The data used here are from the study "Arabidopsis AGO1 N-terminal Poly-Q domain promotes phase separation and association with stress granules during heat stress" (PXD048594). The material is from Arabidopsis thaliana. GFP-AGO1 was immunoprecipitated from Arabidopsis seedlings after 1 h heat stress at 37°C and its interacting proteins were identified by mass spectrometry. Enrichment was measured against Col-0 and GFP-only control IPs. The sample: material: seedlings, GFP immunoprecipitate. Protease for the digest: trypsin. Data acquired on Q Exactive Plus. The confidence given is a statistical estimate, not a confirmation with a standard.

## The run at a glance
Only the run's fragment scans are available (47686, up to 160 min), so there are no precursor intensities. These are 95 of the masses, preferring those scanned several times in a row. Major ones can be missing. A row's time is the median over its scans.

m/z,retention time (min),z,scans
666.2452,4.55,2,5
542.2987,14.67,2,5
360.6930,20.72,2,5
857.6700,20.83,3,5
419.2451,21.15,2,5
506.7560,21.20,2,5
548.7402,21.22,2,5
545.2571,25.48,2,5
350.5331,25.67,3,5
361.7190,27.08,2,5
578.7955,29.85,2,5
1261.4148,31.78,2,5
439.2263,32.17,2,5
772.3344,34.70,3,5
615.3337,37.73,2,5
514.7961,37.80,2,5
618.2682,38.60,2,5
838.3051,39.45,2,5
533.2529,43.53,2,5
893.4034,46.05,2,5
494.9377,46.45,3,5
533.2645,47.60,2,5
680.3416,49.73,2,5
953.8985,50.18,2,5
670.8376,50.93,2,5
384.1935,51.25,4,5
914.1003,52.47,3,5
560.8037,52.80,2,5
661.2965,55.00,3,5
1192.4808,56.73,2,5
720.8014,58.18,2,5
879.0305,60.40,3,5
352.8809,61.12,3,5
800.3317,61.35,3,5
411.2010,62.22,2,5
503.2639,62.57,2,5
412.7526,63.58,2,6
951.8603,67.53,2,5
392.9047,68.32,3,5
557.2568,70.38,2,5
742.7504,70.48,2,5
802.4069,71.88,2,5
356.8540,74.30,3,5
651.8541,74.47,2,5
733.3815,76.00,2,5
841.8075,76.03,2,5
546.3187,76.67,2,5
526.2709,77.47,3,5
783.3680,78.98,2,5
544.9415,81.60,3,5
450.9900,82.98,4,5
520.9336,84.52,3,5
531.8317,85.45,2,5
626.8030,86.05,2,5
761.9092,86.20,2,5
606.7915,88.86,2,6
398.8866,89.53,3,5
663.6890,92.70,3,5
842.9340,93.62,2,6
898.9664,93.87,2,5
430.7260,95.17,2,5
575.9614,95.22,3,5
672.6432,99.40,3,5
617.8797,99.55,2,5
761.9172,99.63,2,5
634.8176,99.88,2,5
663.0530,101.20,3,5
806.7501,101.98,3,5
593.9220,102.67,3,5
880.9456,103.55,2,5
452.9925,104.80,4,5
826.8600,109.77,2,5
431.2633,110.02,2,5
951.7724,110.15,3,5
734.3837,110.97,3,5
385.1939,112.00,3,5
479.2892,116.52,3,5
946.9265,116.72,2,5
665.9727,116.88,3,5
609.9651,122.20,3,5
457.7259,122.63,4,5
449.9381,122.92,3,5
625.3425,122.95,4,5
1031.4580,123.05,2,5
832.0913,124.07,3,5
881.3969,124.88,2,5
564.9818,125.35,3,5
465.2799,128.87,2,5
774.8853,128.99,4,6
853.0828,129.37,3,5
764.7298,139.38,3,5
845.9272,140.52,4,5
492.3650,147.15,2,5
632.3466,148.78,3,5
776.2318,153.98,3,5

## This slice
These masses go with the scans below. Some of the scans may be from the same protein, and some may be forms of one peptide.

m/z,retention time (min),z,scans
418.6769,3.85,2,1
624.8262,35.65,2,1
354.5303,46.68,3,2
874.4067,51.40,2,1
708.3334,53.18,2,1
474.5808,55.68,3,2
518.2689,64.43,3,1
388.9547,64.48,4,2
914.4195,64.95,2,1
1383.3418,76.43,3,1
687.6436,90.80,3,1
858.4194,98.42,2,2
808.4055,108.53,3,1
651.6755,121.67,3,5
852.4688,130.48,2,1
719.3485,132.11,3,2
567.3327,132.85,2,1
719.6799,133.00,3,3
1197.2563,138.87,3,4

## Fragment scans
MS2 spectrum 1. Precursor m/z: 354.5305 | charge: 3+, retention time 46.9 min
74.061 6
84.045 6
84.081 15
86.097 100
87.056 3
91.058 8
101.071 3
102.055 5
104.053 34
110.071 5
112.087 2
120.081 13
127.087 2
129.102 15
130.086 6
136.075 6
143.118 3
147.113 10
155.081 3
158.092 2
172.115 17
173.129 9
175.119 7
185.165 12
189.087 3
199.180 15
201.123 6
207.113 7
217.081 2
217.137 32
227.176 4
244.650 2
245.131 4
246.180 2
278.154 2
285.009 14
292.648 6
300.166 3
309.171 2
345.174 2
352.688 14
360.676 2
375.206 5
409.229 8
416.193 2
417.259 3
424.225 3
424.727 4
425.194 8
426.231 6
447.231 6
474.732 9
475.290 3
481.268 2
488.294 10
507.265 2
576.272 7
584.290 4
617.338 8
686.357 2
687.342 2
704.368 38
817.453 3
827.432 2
Candidates:
* MIISEANRK - secure
Protein: Small ribosomal subunit protein eS10x (RPS10C, Q9LTF2)
Marked peaks: y1 = 147.113; y1²⁺ = 74.061; y3 = 417.259; y4 = 488.294; y4²⁺ = 244.650; y5 = 617.338; y5²⁺ = 309.171; y6 = 704.368; y6²⁺ = 352.688; y7 = 817.453; y7²⁺ = 409.229; b2 = 245.131; y1-H2O = 129.102; y1-NH3 = 130.086; y5-H2O²⁺ = 300.166; y6-H2O = 686.357; y6-NH3 = 687.342; a2 = 217.137; internal IS-CO = 173.129; internal SE-CO = 189.087; internal II-CO = 199.180; internal IS = 201.123; internal SE = 217.081; internal II = 227.176; Imm-E-H2O = 84.045; Imm-K-NH3 = 84.081; Imm-L/I = 86.097; Imm-N = 87.056; Imm-E = 102.055; Imm-M = 104.053; Imm-R-NH3 = 112.087

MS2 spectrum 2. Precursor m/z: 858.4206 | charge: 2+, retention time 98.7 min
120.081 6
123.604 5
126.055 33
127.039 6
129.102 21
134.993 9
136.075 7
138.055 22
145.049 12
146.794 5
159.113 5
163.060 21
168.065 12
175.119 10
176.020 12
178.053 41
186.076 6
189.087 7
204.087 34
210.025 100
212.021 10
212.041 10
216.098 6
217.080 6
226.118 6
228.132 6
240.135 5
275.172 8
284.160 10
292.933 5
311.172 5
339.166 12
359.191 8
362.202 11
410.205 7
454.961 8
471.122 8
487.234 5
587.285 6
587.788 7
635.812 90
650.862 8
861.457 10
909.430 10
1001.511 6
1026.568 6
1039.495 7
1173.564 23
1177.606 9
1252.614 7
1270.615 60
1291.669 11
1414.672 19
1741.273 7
Candidates:
* STIGSPPDELDEISAGK - probable
Protein: At1g17620 (At1g17620/F11A6_23, Q9FPI2)
Marked peaks: y3 = 275.172; y4 = 362.202; y11 = 1173.564; y11²⁺ = 587.285; y12 = 1270.615; y12²⁺ = 635.812; y14 = 1414.672; b2 = 189.087; b4 = 359.191; y1-H2O = 129.102; y12-H2O = 1252.614; b3-H2O = 284.160; internal SAG = 216.098; internal GSPP = 339.166; y11²⁺ 13C = 587.788

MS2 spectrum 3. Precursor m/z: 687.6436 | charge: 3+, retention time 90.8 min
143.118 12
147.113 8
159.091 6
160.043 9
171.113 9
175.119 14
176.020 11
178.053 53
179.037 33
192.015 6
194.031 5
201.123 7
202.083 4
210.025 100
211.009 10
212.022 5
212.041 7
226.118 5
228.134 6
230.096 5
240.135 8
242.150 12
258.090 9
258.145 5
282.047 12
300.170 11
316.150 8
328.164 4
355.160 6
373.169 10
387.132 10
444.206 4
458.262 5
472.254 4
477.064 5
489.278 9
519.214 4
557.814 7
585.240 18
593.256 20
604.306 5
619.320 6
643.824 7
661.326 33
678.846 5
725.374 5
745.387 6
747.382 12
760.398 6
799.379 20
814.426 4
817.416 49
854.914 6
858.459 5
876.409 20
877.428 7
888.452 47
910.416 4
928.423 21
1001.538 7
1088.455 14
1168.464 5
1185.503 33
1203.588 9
Candidates:
* KQTNFQEPC(+57.02)ELTC(+57.02)YSR - secure
Protein: NAD-capped RNA hydrolase DXO1 (DXO1, Q8RY73)
Marked peaks: y1 = 175.119; y4 = 585.240; y6 = 799.379; y7 = 928.423; y8 = 1088.455; y9 = 1185.503; y9²⁺ = 593.256; b4 = 472.254; b5 = 619.320; b6 = 747.382; y7-H2O = 910.416; y9-NH3 = 1168.464; b2-NH3 = 240.135; internal QEP = 355.160; internal EPC(+57.02) = 387.132

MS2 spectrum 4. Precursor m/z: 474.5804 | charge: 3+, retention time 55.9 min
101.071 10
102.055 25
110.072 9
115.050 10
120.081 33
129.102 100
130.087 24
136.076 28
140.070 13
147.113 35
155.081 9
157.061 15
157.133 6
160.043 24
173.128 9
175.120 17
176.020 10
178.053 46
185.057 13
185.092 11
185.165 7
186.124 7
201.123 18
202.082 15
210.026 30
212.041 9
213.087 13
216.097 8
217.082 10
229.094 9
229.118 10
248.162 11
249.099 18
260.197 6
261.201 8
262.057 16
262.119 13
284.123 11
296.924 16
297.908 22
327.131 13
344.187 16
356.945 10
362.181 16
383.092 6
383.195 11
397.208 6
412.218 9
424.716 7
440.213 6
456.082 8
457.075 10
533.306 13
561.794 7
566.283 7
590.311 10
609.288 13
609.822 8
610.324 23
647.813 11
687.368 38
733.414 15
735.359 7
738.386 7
Candidates:
* VKYSQEPDNITK - favoured
Protein: Large ribosomal subunit protein uL22z (RPL17A, Q93VI3), if the peptide is right
Marked peaks: y1 = 147.113; y2 = 248.162; y5 = 590.311; y6 = 687.368; y6²⁺ = 344.187; b6 = 735.359; y1-H2O = 129.102; y1-NH3 = 130.087; Imm-Q = 101.071; Imm-E = 102.055; Imm-Y = 136.076

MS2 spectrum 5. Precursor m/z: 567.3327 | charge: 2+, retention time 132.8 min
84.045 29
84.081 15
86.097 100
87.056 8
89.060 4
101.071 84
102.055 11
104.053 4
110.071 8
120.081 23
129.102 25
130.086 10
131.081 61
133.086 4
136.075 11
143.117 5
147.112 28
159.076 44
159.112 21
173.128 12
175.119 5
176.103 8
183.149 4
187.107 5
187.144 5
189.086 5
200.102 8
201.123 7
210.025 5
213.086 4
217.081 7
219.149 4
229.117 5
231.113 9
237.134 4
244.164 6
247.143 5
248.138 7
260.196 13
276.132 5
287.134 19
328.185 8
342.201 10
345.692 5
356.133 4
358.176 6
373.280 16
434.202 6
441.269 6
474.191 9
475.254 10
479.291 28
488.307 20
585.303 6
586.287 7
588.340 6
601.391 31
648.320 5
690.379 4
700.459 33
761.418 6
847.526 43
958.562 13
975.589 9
Candidates:
* SAQFVLDLLK - secure
Protein: Large ribosomal subunit protein uL22z (RPL17A, Q93VI3) (or a close relative)
Marked peaks: y1 = 147.112; y2 = 260.196; y3 = 373.280; y4 = 488.307; y5 = 601.391; y6 = 700.459; y7 = 847.526; y8 = 975.589; b2 = 159.076; b3 = 287.134; b4 = 434.202; y1-H2O = 129.102; y1-NH3 = 130.086; y8-NH3 = 958.562; y8-H2O²⁺ = 479.291; a2 = 131.081; internal AQ = 200.102; internal LD-CO = 201.123; internal FV-CO = 219.149; internal LD = 229.117; internal FV = 247.143; internal QF-CO = 248.138; internal QF = 276.132; internal VLD = 328.185; internal LDL = 342.201; internal VLDL = 441.269; internal FVLD = 475.254; Imm-Q-NH3 = 84.045; Imm-K-NH3 = 84.081; Imm-L/I = 86.097; Imm-Q = 101.071; Imm-F = 120.081

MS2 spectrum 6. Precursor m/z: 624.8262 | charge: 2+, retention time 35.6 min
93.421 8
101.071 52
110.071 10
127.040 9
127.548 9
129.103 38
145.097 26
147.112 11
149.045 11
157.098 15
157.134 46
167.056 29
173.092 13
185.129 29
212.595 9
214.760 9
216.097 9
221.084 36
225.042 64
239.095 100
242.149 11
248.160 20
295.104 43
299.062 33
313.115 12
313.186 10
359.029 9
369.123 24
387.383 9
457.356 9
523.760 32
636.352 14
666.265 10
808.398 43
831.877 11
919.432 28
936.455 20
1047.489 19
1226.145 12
Candidates:
* ALQQGDTSTVTK - secure
Protein: Wound-induced protein 1 (At5g01740, A0A654FXF6)
Marked peaks: y1 = 147.112; y2 = 248.160; y6 = 636.352; y8 = 808.398; y9 = 936.455; b2 = 185.129; b3 = 313.186; y1-H2O = 129.103; y9-NH3 = 919.432; y10-NH3 = 1047.489; y10-H2O²⁺ = 523.760; a2 = 157.134; Imm-Q = 101.071

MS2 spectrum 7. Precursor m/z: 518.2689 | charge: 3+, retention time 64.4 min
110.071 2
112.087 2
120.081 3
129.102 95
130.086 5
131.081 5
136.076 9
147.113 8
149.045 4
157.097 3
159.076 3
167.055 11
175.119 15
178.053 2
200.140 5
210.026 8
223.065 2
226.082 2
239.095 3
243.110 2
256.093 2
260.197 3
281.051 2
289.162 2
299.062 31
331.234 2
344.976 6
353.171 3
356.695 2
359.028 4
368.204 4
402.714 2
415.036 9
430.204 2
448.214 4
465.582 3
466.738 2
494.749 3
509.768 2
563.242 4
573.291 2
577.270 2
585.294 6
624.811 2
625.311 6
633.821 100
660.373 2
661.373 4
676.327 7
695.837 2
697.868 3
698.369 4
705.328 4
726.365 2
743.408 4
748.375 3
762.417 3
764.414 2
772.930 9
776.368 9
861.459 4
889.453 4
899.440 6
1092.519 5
Candidates:
* SAKPGGRPFGGPPGDR - probable
Protein: Small ribosomal subunit protein eS10x (RPS10C, Q9LTF2) (or a close relative)
Marked peaks: y1 = 175.119; y9 = 899.440; y12²⁺ = 585.294; y13²⁺ = 633.821; y14²⁺ = 697.868; y14³⁺ = 465.582; b2 = 159.076; y13-H2O²⁺ = 624.811; y13-NH3²⁺ = 625.311; a2 = 131.081; internal PGGR = 368.204; Imm-R-NH3 = 112.087; Imm-F = 120.081; y14²⁺ 13C = 698.369

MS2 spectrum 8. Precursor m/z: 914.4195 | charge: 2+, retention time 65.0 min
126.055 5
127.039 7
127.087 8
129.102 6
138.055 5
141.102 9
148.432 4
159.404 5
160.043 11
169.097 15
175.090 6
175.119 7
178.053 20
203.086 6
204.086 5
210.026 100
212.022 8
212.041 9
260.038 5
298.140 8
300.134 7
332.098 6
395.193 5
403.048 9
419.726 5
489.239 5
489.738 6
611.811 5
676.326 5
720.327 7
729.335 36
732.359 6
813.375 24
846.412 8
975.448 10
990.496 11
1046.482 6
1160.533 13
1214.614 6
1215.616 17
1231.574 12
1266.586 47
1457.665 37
Candidates:
* AMPAPEANAENQSNIDR - secure
Protein: hypothetical protein (At3g05050, A0A654F4A3)
Marked peaks: y1 = 175.119; y6 = 732.359; y7 = 846.412; y8 = 975.448; y9 = 1046.482; y10 = 1160.533; y11 = 1231.574; y13 = 1457.665; y13²⁺ = 729.335; y15²⁺ = 813.375; b2 = 203.086; b3 = 300.134; y13-H2O²⁺ = 720.327; a2 = 175.090; internal APE = 298.140; internal PAPE = 395.193

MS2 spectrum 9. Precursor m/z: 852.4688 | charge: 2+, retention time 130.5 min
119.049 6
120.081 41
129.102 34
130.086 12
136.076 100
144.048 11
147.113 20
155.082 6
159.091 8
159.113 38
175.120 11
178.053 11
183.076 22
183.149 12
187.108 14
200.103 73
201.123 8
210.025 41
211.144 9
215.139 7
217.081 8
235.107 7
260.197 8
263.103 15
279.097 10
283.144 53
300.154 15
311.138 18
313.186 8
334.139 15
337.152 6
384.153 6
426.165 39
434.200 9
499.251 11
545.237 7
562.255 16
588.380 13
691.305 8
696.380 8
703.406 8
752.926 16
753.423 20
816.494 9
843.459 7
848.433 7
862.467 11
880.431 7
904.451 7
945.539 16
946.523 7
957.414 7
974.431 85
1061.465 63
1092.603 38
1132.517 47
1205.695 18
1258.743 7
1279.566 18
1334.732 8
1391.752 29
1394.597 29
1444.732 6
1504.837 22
Candidates:
* AQLGEIFELDRATLK - secure
Protein: Photosystem II CP47 reaction center protein (psbB, P56777)
Marked peaks: y1 = 147.113; y2 = 260.197; y5 = 588.380; y6 = 703.406; y7 = 816.494; y8 = 945.539; y9 = 1092.603; y10 = 1205.695; y11 = 1334.732; y12 = 1391.752; y12²⁺ = 696.380; y13 = 1504.837; y13²⁺ = 752.926; b2 = 200.103; b3 = 313.186; b5 = 499.251; b13 = 1444.732; y1-H2O = 129.102; y1-NH3 = 130.086; b2-NH3 = 183.076; parent-H2O²⁺ = 843.459; internal LGE = 300.154; Imm-F = 120.081; y13²⁺ 13C = 753.423
Another precursor seems to contribute: YFDFASPWEQRSDG (2+), giving b2 = 311.138; b3 = 426.165; y4 = 434.200; y5 = 562.255; y6 = 691.305; y8 = 974.431; y9 = 1061.465; y11 = 1279.566; y12 = 1394.597

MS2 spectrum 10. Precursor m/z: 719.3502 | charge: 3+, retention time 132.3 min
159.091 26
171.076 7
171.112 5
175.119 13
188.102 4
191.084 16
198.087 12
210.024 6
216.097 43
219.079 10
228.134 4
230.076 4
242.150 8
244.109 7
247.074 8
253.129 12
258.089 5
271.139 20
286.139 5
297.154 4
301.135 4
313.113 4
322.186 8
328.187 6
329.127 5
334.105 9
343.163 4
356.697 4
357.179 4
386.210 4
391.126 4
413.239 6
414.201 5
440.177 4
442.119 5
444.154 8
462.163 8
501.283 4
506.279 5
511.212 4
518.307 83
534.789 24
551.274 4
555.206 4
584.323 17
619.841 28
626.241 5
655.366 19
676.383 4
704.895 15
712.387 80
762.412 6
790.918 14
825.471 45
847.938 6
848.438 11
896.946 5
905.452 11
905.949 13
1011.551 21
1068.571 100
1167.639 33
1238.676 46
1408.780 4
Candidates:
* AGSMDNGDGIAVGWLGHPVFR - secure
Protein: Photosystem II CP47 reaction center protein (psbB, P56777)
Marked peaks: y1 = 175.119; y2 = 322.186; y4 = 518.307; y5 = 655.366; y5²⁺ = 328.187; y6 = 712.387; y6²⁺ = 356.697; y7 = 825.471; y7²⁺ = 413.239; y8 = 1011.551; y8²⁺ = 506.279; y9 = 1068.571; y9²⁺ = 534.789; y10 = 1167.639; y10²⁺ = 584.323; y11 = 1238.676; y11²⁺ = 619.841; y12²⁺ = 676.383; y13 = 1408.780; y13²⁺ = 704.895; y14²⁺ = 762.412; y15²⁺ = 790.918; y16²⁺ = 847.938; y17²⁺ = 905.452; b3 = 216.097; b5 = 462.163; y4-NH3 = 501.283; y17-NH3²⁺ = 896.946; b3-H2O = 198.087; b4-H2O = 329.127; b5-H2O = 444.154; a3 = 188.102; internal GI = 171.112; internal SM-CO = 191.084; internal SM = 219.079; internal AVG = 228.134; internal DN = 230.076; internal GIA = 242.150; internal GW = 244.109; internal MD = 247.074; internal DGI = 286.139; internal SMD = 334.105; internal DGIA = 357.179; internal GSMD = 391.126; Imm-W = 159.091; y16²⁺ 13C = 848.438; y17²⁺ 13C = 905.949

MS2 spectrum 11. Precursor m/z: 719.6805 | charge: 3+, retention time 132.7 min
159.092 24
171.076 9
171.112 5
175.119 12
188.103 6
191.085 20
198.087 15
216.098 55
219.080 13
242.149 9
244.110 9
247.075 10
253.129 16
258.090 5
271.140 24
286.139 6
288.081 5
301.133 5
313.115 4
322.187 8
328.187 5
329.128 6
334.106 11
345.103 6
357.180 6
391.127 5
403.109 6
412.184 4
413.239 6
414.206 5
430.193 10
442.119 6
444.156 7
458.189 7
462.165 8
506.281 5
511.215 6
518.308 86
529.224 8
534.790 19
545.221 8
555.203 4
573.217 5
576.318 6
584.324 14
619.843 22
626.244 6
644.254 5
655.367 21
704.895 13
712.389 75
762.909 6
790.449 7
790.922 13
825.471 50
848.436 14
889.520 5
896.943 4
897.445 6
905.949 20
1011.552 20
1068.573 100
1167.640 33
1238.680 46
Against scan 10, the neutral mass is about 0.99 Da heavier. The peaks in common include scan 10's y9, y9²⁺, y10, y10²⁺, y11, y11²⁺, y13²⁺ and y15²⁺. Moved by the same mass, divided by the ion's charge: that scan's y16²⁺ to 848.436, y17²⁺ to 905.949.
Candidates:
* AGSMDN(+0.98)GDGIAVGWLGHPVFR - secure
Protein: Photosystem II CP47 reaction center protein (psbB, P56777)
Marked peaks: y1 = 175.119; y2 = 322.187; y4 = 518.308; y5 = 655.367; y5²⁺ = 328.187; y6 = 712.389; y7 = 825.471; y7²⁺ = 413.239; y8 = 1011.552; y8²⁺ = 506.281; y9 = 1068.573; y9²⁺ = 534.790; y10 = 1167.640; y10²⁺ = 584.324; y11 = 1238.680; y11²⁺ = 619.843; y13²⁺ = 704.895; y15²⁺ = 790.922; y16²⁺ = 848.436; y17²⁺ = 905.949; b3 = 216.098; b5 = 462.165; y17-H2O²⁺ = 896.943; b3-H2O = 198.087; b4-H2O = 329.128; b5-H2O = 444.156; a3 = 188.103; internal GI = 171.112; internal SM-CO = 191.085; internal SM = 219.080; internal GIA = 242.149; internal GW = 244.110; internal MD = 247.075; internal DGI = 286.139; internal DN(+0.98)G = 288.081; internal SMD = 334.106; internal N(+0.98)GDG = 345.103; internal GSMD = 391.127; internal DN(+0.98)GD = 403.109; Imm-W = 159.092; y17-H2O²⁺ 13C = 897.445

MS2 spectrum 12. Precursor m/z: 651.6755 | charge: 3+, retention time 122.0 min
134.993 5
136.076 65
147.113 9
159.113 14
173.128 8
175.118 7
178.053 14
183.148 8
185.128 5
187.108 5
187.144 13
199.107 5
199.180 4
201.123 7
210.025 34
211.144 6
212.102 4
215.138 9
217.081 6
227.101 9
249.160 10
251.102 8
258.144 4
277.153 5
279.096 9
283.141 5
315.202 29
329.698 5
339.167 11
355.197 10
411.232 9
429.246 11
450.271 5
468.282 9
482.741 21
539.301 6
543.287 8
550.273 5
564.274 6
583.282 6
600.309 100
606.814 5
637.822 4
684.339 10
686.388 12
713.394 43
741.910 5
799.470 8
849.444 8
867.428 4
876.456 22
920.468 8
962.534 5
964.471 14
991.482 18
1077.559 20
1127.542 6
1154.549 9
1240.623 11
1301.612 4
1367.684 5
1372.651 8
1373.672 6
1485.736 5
Candidates:
* IPEKLAFYDYIGNNPAK - secure
Protein: Photosystem II CP47 reaction center protein (psbB, P56777)
Marked peaks: y1 = 147.113; y3 = 315.202; y4 = 429.246; y5 = 543.287; y6 = 600.309; y7 = 713.394; y8 = 876.456; y9 = 991.482; y10 = 1154.549; y11 = 1301.612; y12 = 1372.651; y13 = 1485.736; y16²⁺ = 920.468; b2 = 211.144; b4 = 468.282; b7 = 799.470; b8 = 962.534; b9 = 1077.559; b10 = 1240.623; y2-NH3 = 201.123; y4-H2O = 411.232; y6-NH3 = 583.282; b4-H2O = 450.271; a2 = 183.148; internal LA = 185.128; internal PE-CO = 199.107; internal NP = 212.102; internal PE = 227.101; internal YI-CO = 249.160; internal YD-CO = 251.102; internal EK = 258.144; internal YI = 277.153; internal YD = 279.096; internal NPA = 283.141; internal PEK = 355.197; internal PEKLAF = 686.388; Imm-Y = 136.076

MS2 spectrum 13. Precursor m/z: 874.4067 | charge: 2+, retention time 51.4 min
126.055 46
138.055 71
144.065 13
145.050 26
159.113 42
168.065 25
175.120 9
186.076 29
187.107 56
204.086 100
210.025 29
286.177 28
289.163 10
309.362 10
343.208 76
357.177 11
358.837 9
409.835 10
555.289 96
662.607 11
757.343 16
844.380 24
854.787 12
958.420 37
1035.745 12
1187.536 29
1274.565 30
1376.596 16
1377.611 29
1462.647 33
Candidates:
* SVVSTSTQNSSDPDPAR - secure
Protein: Uncharacterized protein T2E22.5 (T2E22.5, Q9C7B4)
Marked peaks: y1 = 175.120; y3 = 343.208; y5 = 555.289; y7 = 757.343; y8 = 844.380; y9 = 958.420; y11 = 1187.536; y12 = 1274.565; y14 = 1462.647; b2 = 187.107; b3 = 286.177; a2 = 159.113

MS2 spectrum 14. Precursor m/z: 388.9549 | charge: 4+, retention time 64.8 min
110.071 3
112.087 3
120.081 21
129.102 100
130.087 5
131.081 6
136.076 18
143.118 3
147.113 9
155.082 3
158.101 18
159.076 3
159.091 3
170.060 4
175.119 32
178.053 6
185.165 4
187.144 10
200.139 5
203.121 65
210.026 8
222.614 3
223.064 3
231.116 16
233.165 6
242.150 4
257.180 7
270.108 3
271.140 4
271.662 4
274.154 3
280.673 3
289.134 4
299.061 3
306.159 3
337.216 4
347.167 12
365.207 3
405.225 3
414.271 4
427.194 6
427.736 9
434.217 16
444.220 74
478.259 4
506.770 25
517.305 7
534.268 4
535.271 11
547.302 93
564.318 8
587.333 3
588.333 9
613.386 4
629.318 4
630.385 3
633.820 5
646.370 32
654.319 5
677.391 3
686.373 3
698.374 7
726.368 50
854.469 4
The same neutral mass as scan 7, in a different charge state and at about the same time. Recurring here: scan 7's b2, y1 and y13²⁺.
Candidates:
* SAKPGGRPFGGPPGDR - probable
Protein: Small ribosomal subunit protein eS10x (RPS10C, Q9LTF2) (or a close relative)
Marked peaks: y1 = 175.119; y3 = 347.167; y4 = 444.220; y4²⁺ = 222.614; y5²⁺ = 271.140; y13²⁺ = 633.820; b2 = 159.076; b10²⁺ = 478.259; b11²⁺ = 506.770; y4-NH3 = 427.194; a2 = 131.081; internal PGD = 270.108; Imm-R-NH3 = 112.087; Imm-F = 120.081

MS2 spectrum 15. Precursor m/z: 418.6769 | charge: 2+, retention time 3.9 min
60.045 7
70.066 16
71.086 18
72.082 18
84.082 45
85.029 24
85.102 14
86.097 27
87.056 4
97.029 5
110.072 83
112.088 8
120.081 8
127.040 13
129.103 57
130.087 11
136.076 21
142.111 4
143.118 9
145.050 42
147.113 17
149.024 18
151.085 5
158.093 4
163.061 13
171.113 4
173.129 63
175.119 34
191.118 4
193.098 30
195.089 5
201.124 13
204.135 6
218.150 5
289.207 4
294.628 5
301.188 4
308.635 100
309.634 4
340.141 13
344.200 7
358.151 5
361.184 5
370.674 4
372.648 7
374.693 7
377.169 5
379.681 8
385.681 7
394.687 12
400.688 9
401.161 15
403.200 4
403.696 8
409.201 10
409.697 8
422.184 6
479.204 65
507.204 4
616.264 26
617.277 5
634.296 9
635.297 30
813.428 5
Candidates:
* GYHGC(+57.02)SR - secure
Protein: Glycine-rich protein 3 short isoform (GRP3S, Q9ZSJ6)
Marked peaks: y1 = 175.119; y3 = 422.184; y4 = 479.204; y5 = 616.264; y5²⁺ = 308.635; b3 = 358.151; y1-NH3 = 158.093; b3-H2O = 340.141; a2 = 193.098; Imm-S = 60.045; Imm-H = 110.072; Imm-R-NH3 = 112.088; Imm-Y = 136.076

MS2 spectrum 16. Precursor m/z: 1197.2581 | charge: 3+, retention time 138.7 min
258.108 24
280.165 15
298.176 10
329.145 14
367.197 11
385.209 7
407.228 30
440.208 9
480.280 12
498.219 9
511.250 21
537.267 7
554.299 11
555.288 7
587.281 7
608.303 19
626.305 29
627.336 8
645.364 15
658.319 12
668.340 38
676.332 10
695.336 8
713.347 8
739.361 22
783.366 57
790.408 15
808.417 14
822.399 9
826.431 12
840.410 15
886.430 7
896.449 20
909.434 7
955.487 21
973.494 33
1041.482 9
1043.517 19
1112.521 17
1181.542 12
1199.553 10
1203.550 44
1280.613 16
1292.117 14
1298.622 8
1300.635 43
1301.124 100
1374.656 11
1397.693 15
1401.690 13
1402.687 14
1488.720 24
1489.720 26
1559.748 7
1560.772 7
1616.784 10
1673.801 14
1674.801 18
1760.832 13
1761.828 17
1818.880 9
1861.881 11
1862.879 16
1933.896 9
Candidates: unidentified

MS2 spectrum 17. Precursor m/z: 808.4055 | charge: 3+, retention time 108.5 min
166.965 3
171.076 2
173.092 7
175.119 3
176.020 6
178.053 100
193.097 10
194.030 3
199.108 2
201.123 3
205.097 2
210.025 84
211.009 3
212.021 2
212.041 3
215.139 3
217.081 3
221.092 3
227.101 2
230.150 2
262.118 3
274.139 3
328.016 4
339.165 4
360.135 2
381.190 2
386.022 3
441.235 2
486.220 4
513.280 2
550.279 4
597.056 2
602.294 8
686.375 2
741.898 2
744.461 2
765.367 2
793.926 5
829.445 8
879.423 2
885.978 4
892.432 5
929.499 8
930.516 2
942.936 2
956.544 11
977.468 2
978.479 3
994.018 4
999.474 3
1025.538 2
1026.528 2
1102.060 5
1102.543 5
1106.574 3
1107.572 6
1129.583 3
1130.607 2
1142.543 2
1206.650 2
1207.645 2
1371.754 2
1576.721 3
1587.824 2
Candidates:
* GYSEESLASQGETKPDLEIITR - probable
Protein: Probable mitochondrial saccharopine dehydrogenase-like oxidoreductase At5g39410 (At5g39410, Q8LGI2)
Marked peaks: y1 = 175.119; y6 = 744.461; y8 = 956.544; y12 = 1371.754; y12²⁺ = 686.375; y14²⁺ = 793.926; y15²⁺ = 829.445; y16²⁺ = 885.978; y17²⁺ = 929.499; y18²⁺ = 994.018; y20²⁺ = 1102.060; b2 = 221.092; y13-NH3²⁺ = 741.898; a2 = 193.097

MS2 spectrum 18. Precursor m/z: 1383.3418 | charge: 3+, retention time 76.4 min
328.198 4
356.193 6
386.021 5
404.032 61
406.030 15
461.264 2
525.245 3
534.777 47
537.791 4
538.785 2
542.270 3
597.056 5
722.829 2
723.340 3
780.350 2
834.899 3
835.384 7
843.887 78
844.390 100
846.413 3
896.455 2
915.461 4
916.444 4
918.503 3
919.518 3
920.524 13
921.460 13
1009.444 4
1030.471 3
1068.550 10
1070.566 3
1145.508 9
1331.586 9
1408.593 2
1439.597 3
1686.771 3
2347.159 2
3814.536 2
Candidates: no reliable match

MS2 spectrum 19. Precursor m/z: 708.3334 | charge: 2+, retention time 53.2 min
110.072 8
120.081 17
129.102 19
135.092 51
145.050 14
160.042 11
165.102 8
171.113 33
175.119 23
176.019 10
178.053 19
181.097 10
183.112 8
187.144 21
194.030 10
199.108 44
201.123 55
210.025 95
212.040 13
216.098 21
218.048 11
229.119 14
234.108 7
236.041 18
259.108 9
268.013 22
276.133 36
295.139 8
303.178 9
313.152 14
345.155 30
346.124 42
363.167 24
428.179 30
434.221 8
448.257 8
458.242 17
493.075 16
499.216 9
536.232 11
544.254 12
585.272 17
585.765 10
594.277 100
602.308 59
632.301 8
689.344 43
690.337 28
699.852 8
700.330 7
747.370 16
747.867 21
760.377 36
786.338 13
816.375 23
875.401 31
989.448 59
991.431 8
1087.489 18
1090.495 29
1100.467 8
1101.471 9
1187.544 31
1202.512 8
Candidates:
* EVPTNDASPAMQR - secure
Protein: Nodulin-like protein (At2g34350, O80784)
Marked peaks: y1 = 175.119; y2 = 303.178; y3 = 434.221; y5 = 602.308; y6 = 689.344; y7 = 760.377; y8 = 875.401; y9 = 989.448; y10 = 1090.495; y11 = 1187.544; y11²⁺ = 594.277; b2 = 229.119; y11-NH3²⁺ = 585.765; a2 = 201.123; internal PTN-H2O = 295.139; internal PTN = 313.152; internal PTND = 428.179; internal PTNDA = 499.216

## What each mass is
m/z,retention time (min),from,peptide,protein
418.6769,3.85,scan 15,GYHGC(+57.02)SR,GRP3S
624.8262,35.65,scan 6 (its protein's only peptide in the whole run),ALQQGDTSTVTK,Wound-induced protein 1 (A0A654FXF6) (rests on one peptide)
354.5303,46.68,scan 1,MIISEANRK,RPS10C
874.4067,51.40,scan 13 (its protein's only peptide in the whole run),SVVSTSTQNSSDPDPAR,T2E22.5 (rests on one peptide)
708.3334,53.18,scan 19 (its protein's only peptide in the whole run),EVPTNDASPAMQR,Nodulin-like protein (O80784) (rests on one peptide)
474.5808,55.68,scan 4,VKYSQEPDNITK (uncertain),"RPL17A, if the peptide is right"
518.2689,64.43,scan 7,SAKPGGRPFGGPPGDR,RPS10C (or a close relative)
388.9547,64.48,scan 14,SAKPGGRPFGGPPGDR,RPS10C (or a close relative)
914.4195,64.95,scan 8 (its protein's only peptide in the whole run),AMPAPEANAENQSNIDR,hypothetical protein (A0A654F4A3) (rests on one peptide)
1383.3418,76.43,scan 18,unassigned,-
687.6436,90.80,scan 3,KQTNFQEPC(+57.02)ELTC(+57.02)YSR,DXO1
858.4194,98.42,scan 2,STIGSPPDELDEISAGK,At1g17620 (Q9FPI2)
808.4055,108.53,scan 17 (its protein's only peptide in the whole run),GYSEESLASQGETKPDLEIITR,At5g39410 (rests on one peptide)
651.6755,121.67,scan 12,IPEKLAFYDYIGNNPAK,psbB
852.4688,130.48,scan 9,AQLGEIFELDRATLK,psbB
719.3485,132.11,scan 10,AGSMDNGDGIAVGWLGHPVFR,psbB
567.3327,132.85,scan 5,SAQFVLDLLK,RPL17A (or a close relative)
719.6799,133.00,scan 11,AGSMDN(+0.98)GDGIAVGWLGHPVFR,psbB
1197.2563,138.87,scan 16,unassigned,-

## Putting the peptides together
- Scans 1, 7 and 14: 2 peptides of Small ribosomal subunit protein eS10x (RPS10C, Q9LTF2). These scans cover residues 1-9 and 94-109 of its 179 residues. 1 of the peptides could also come from a close relative.
- Scans 9, 10, 11 and 12: 3 peptides of Photosystem II CP47 reaction center protein (psbB, P56777). These scans cover residues 305-321, 327-347 and 424-438 of its 508 residues.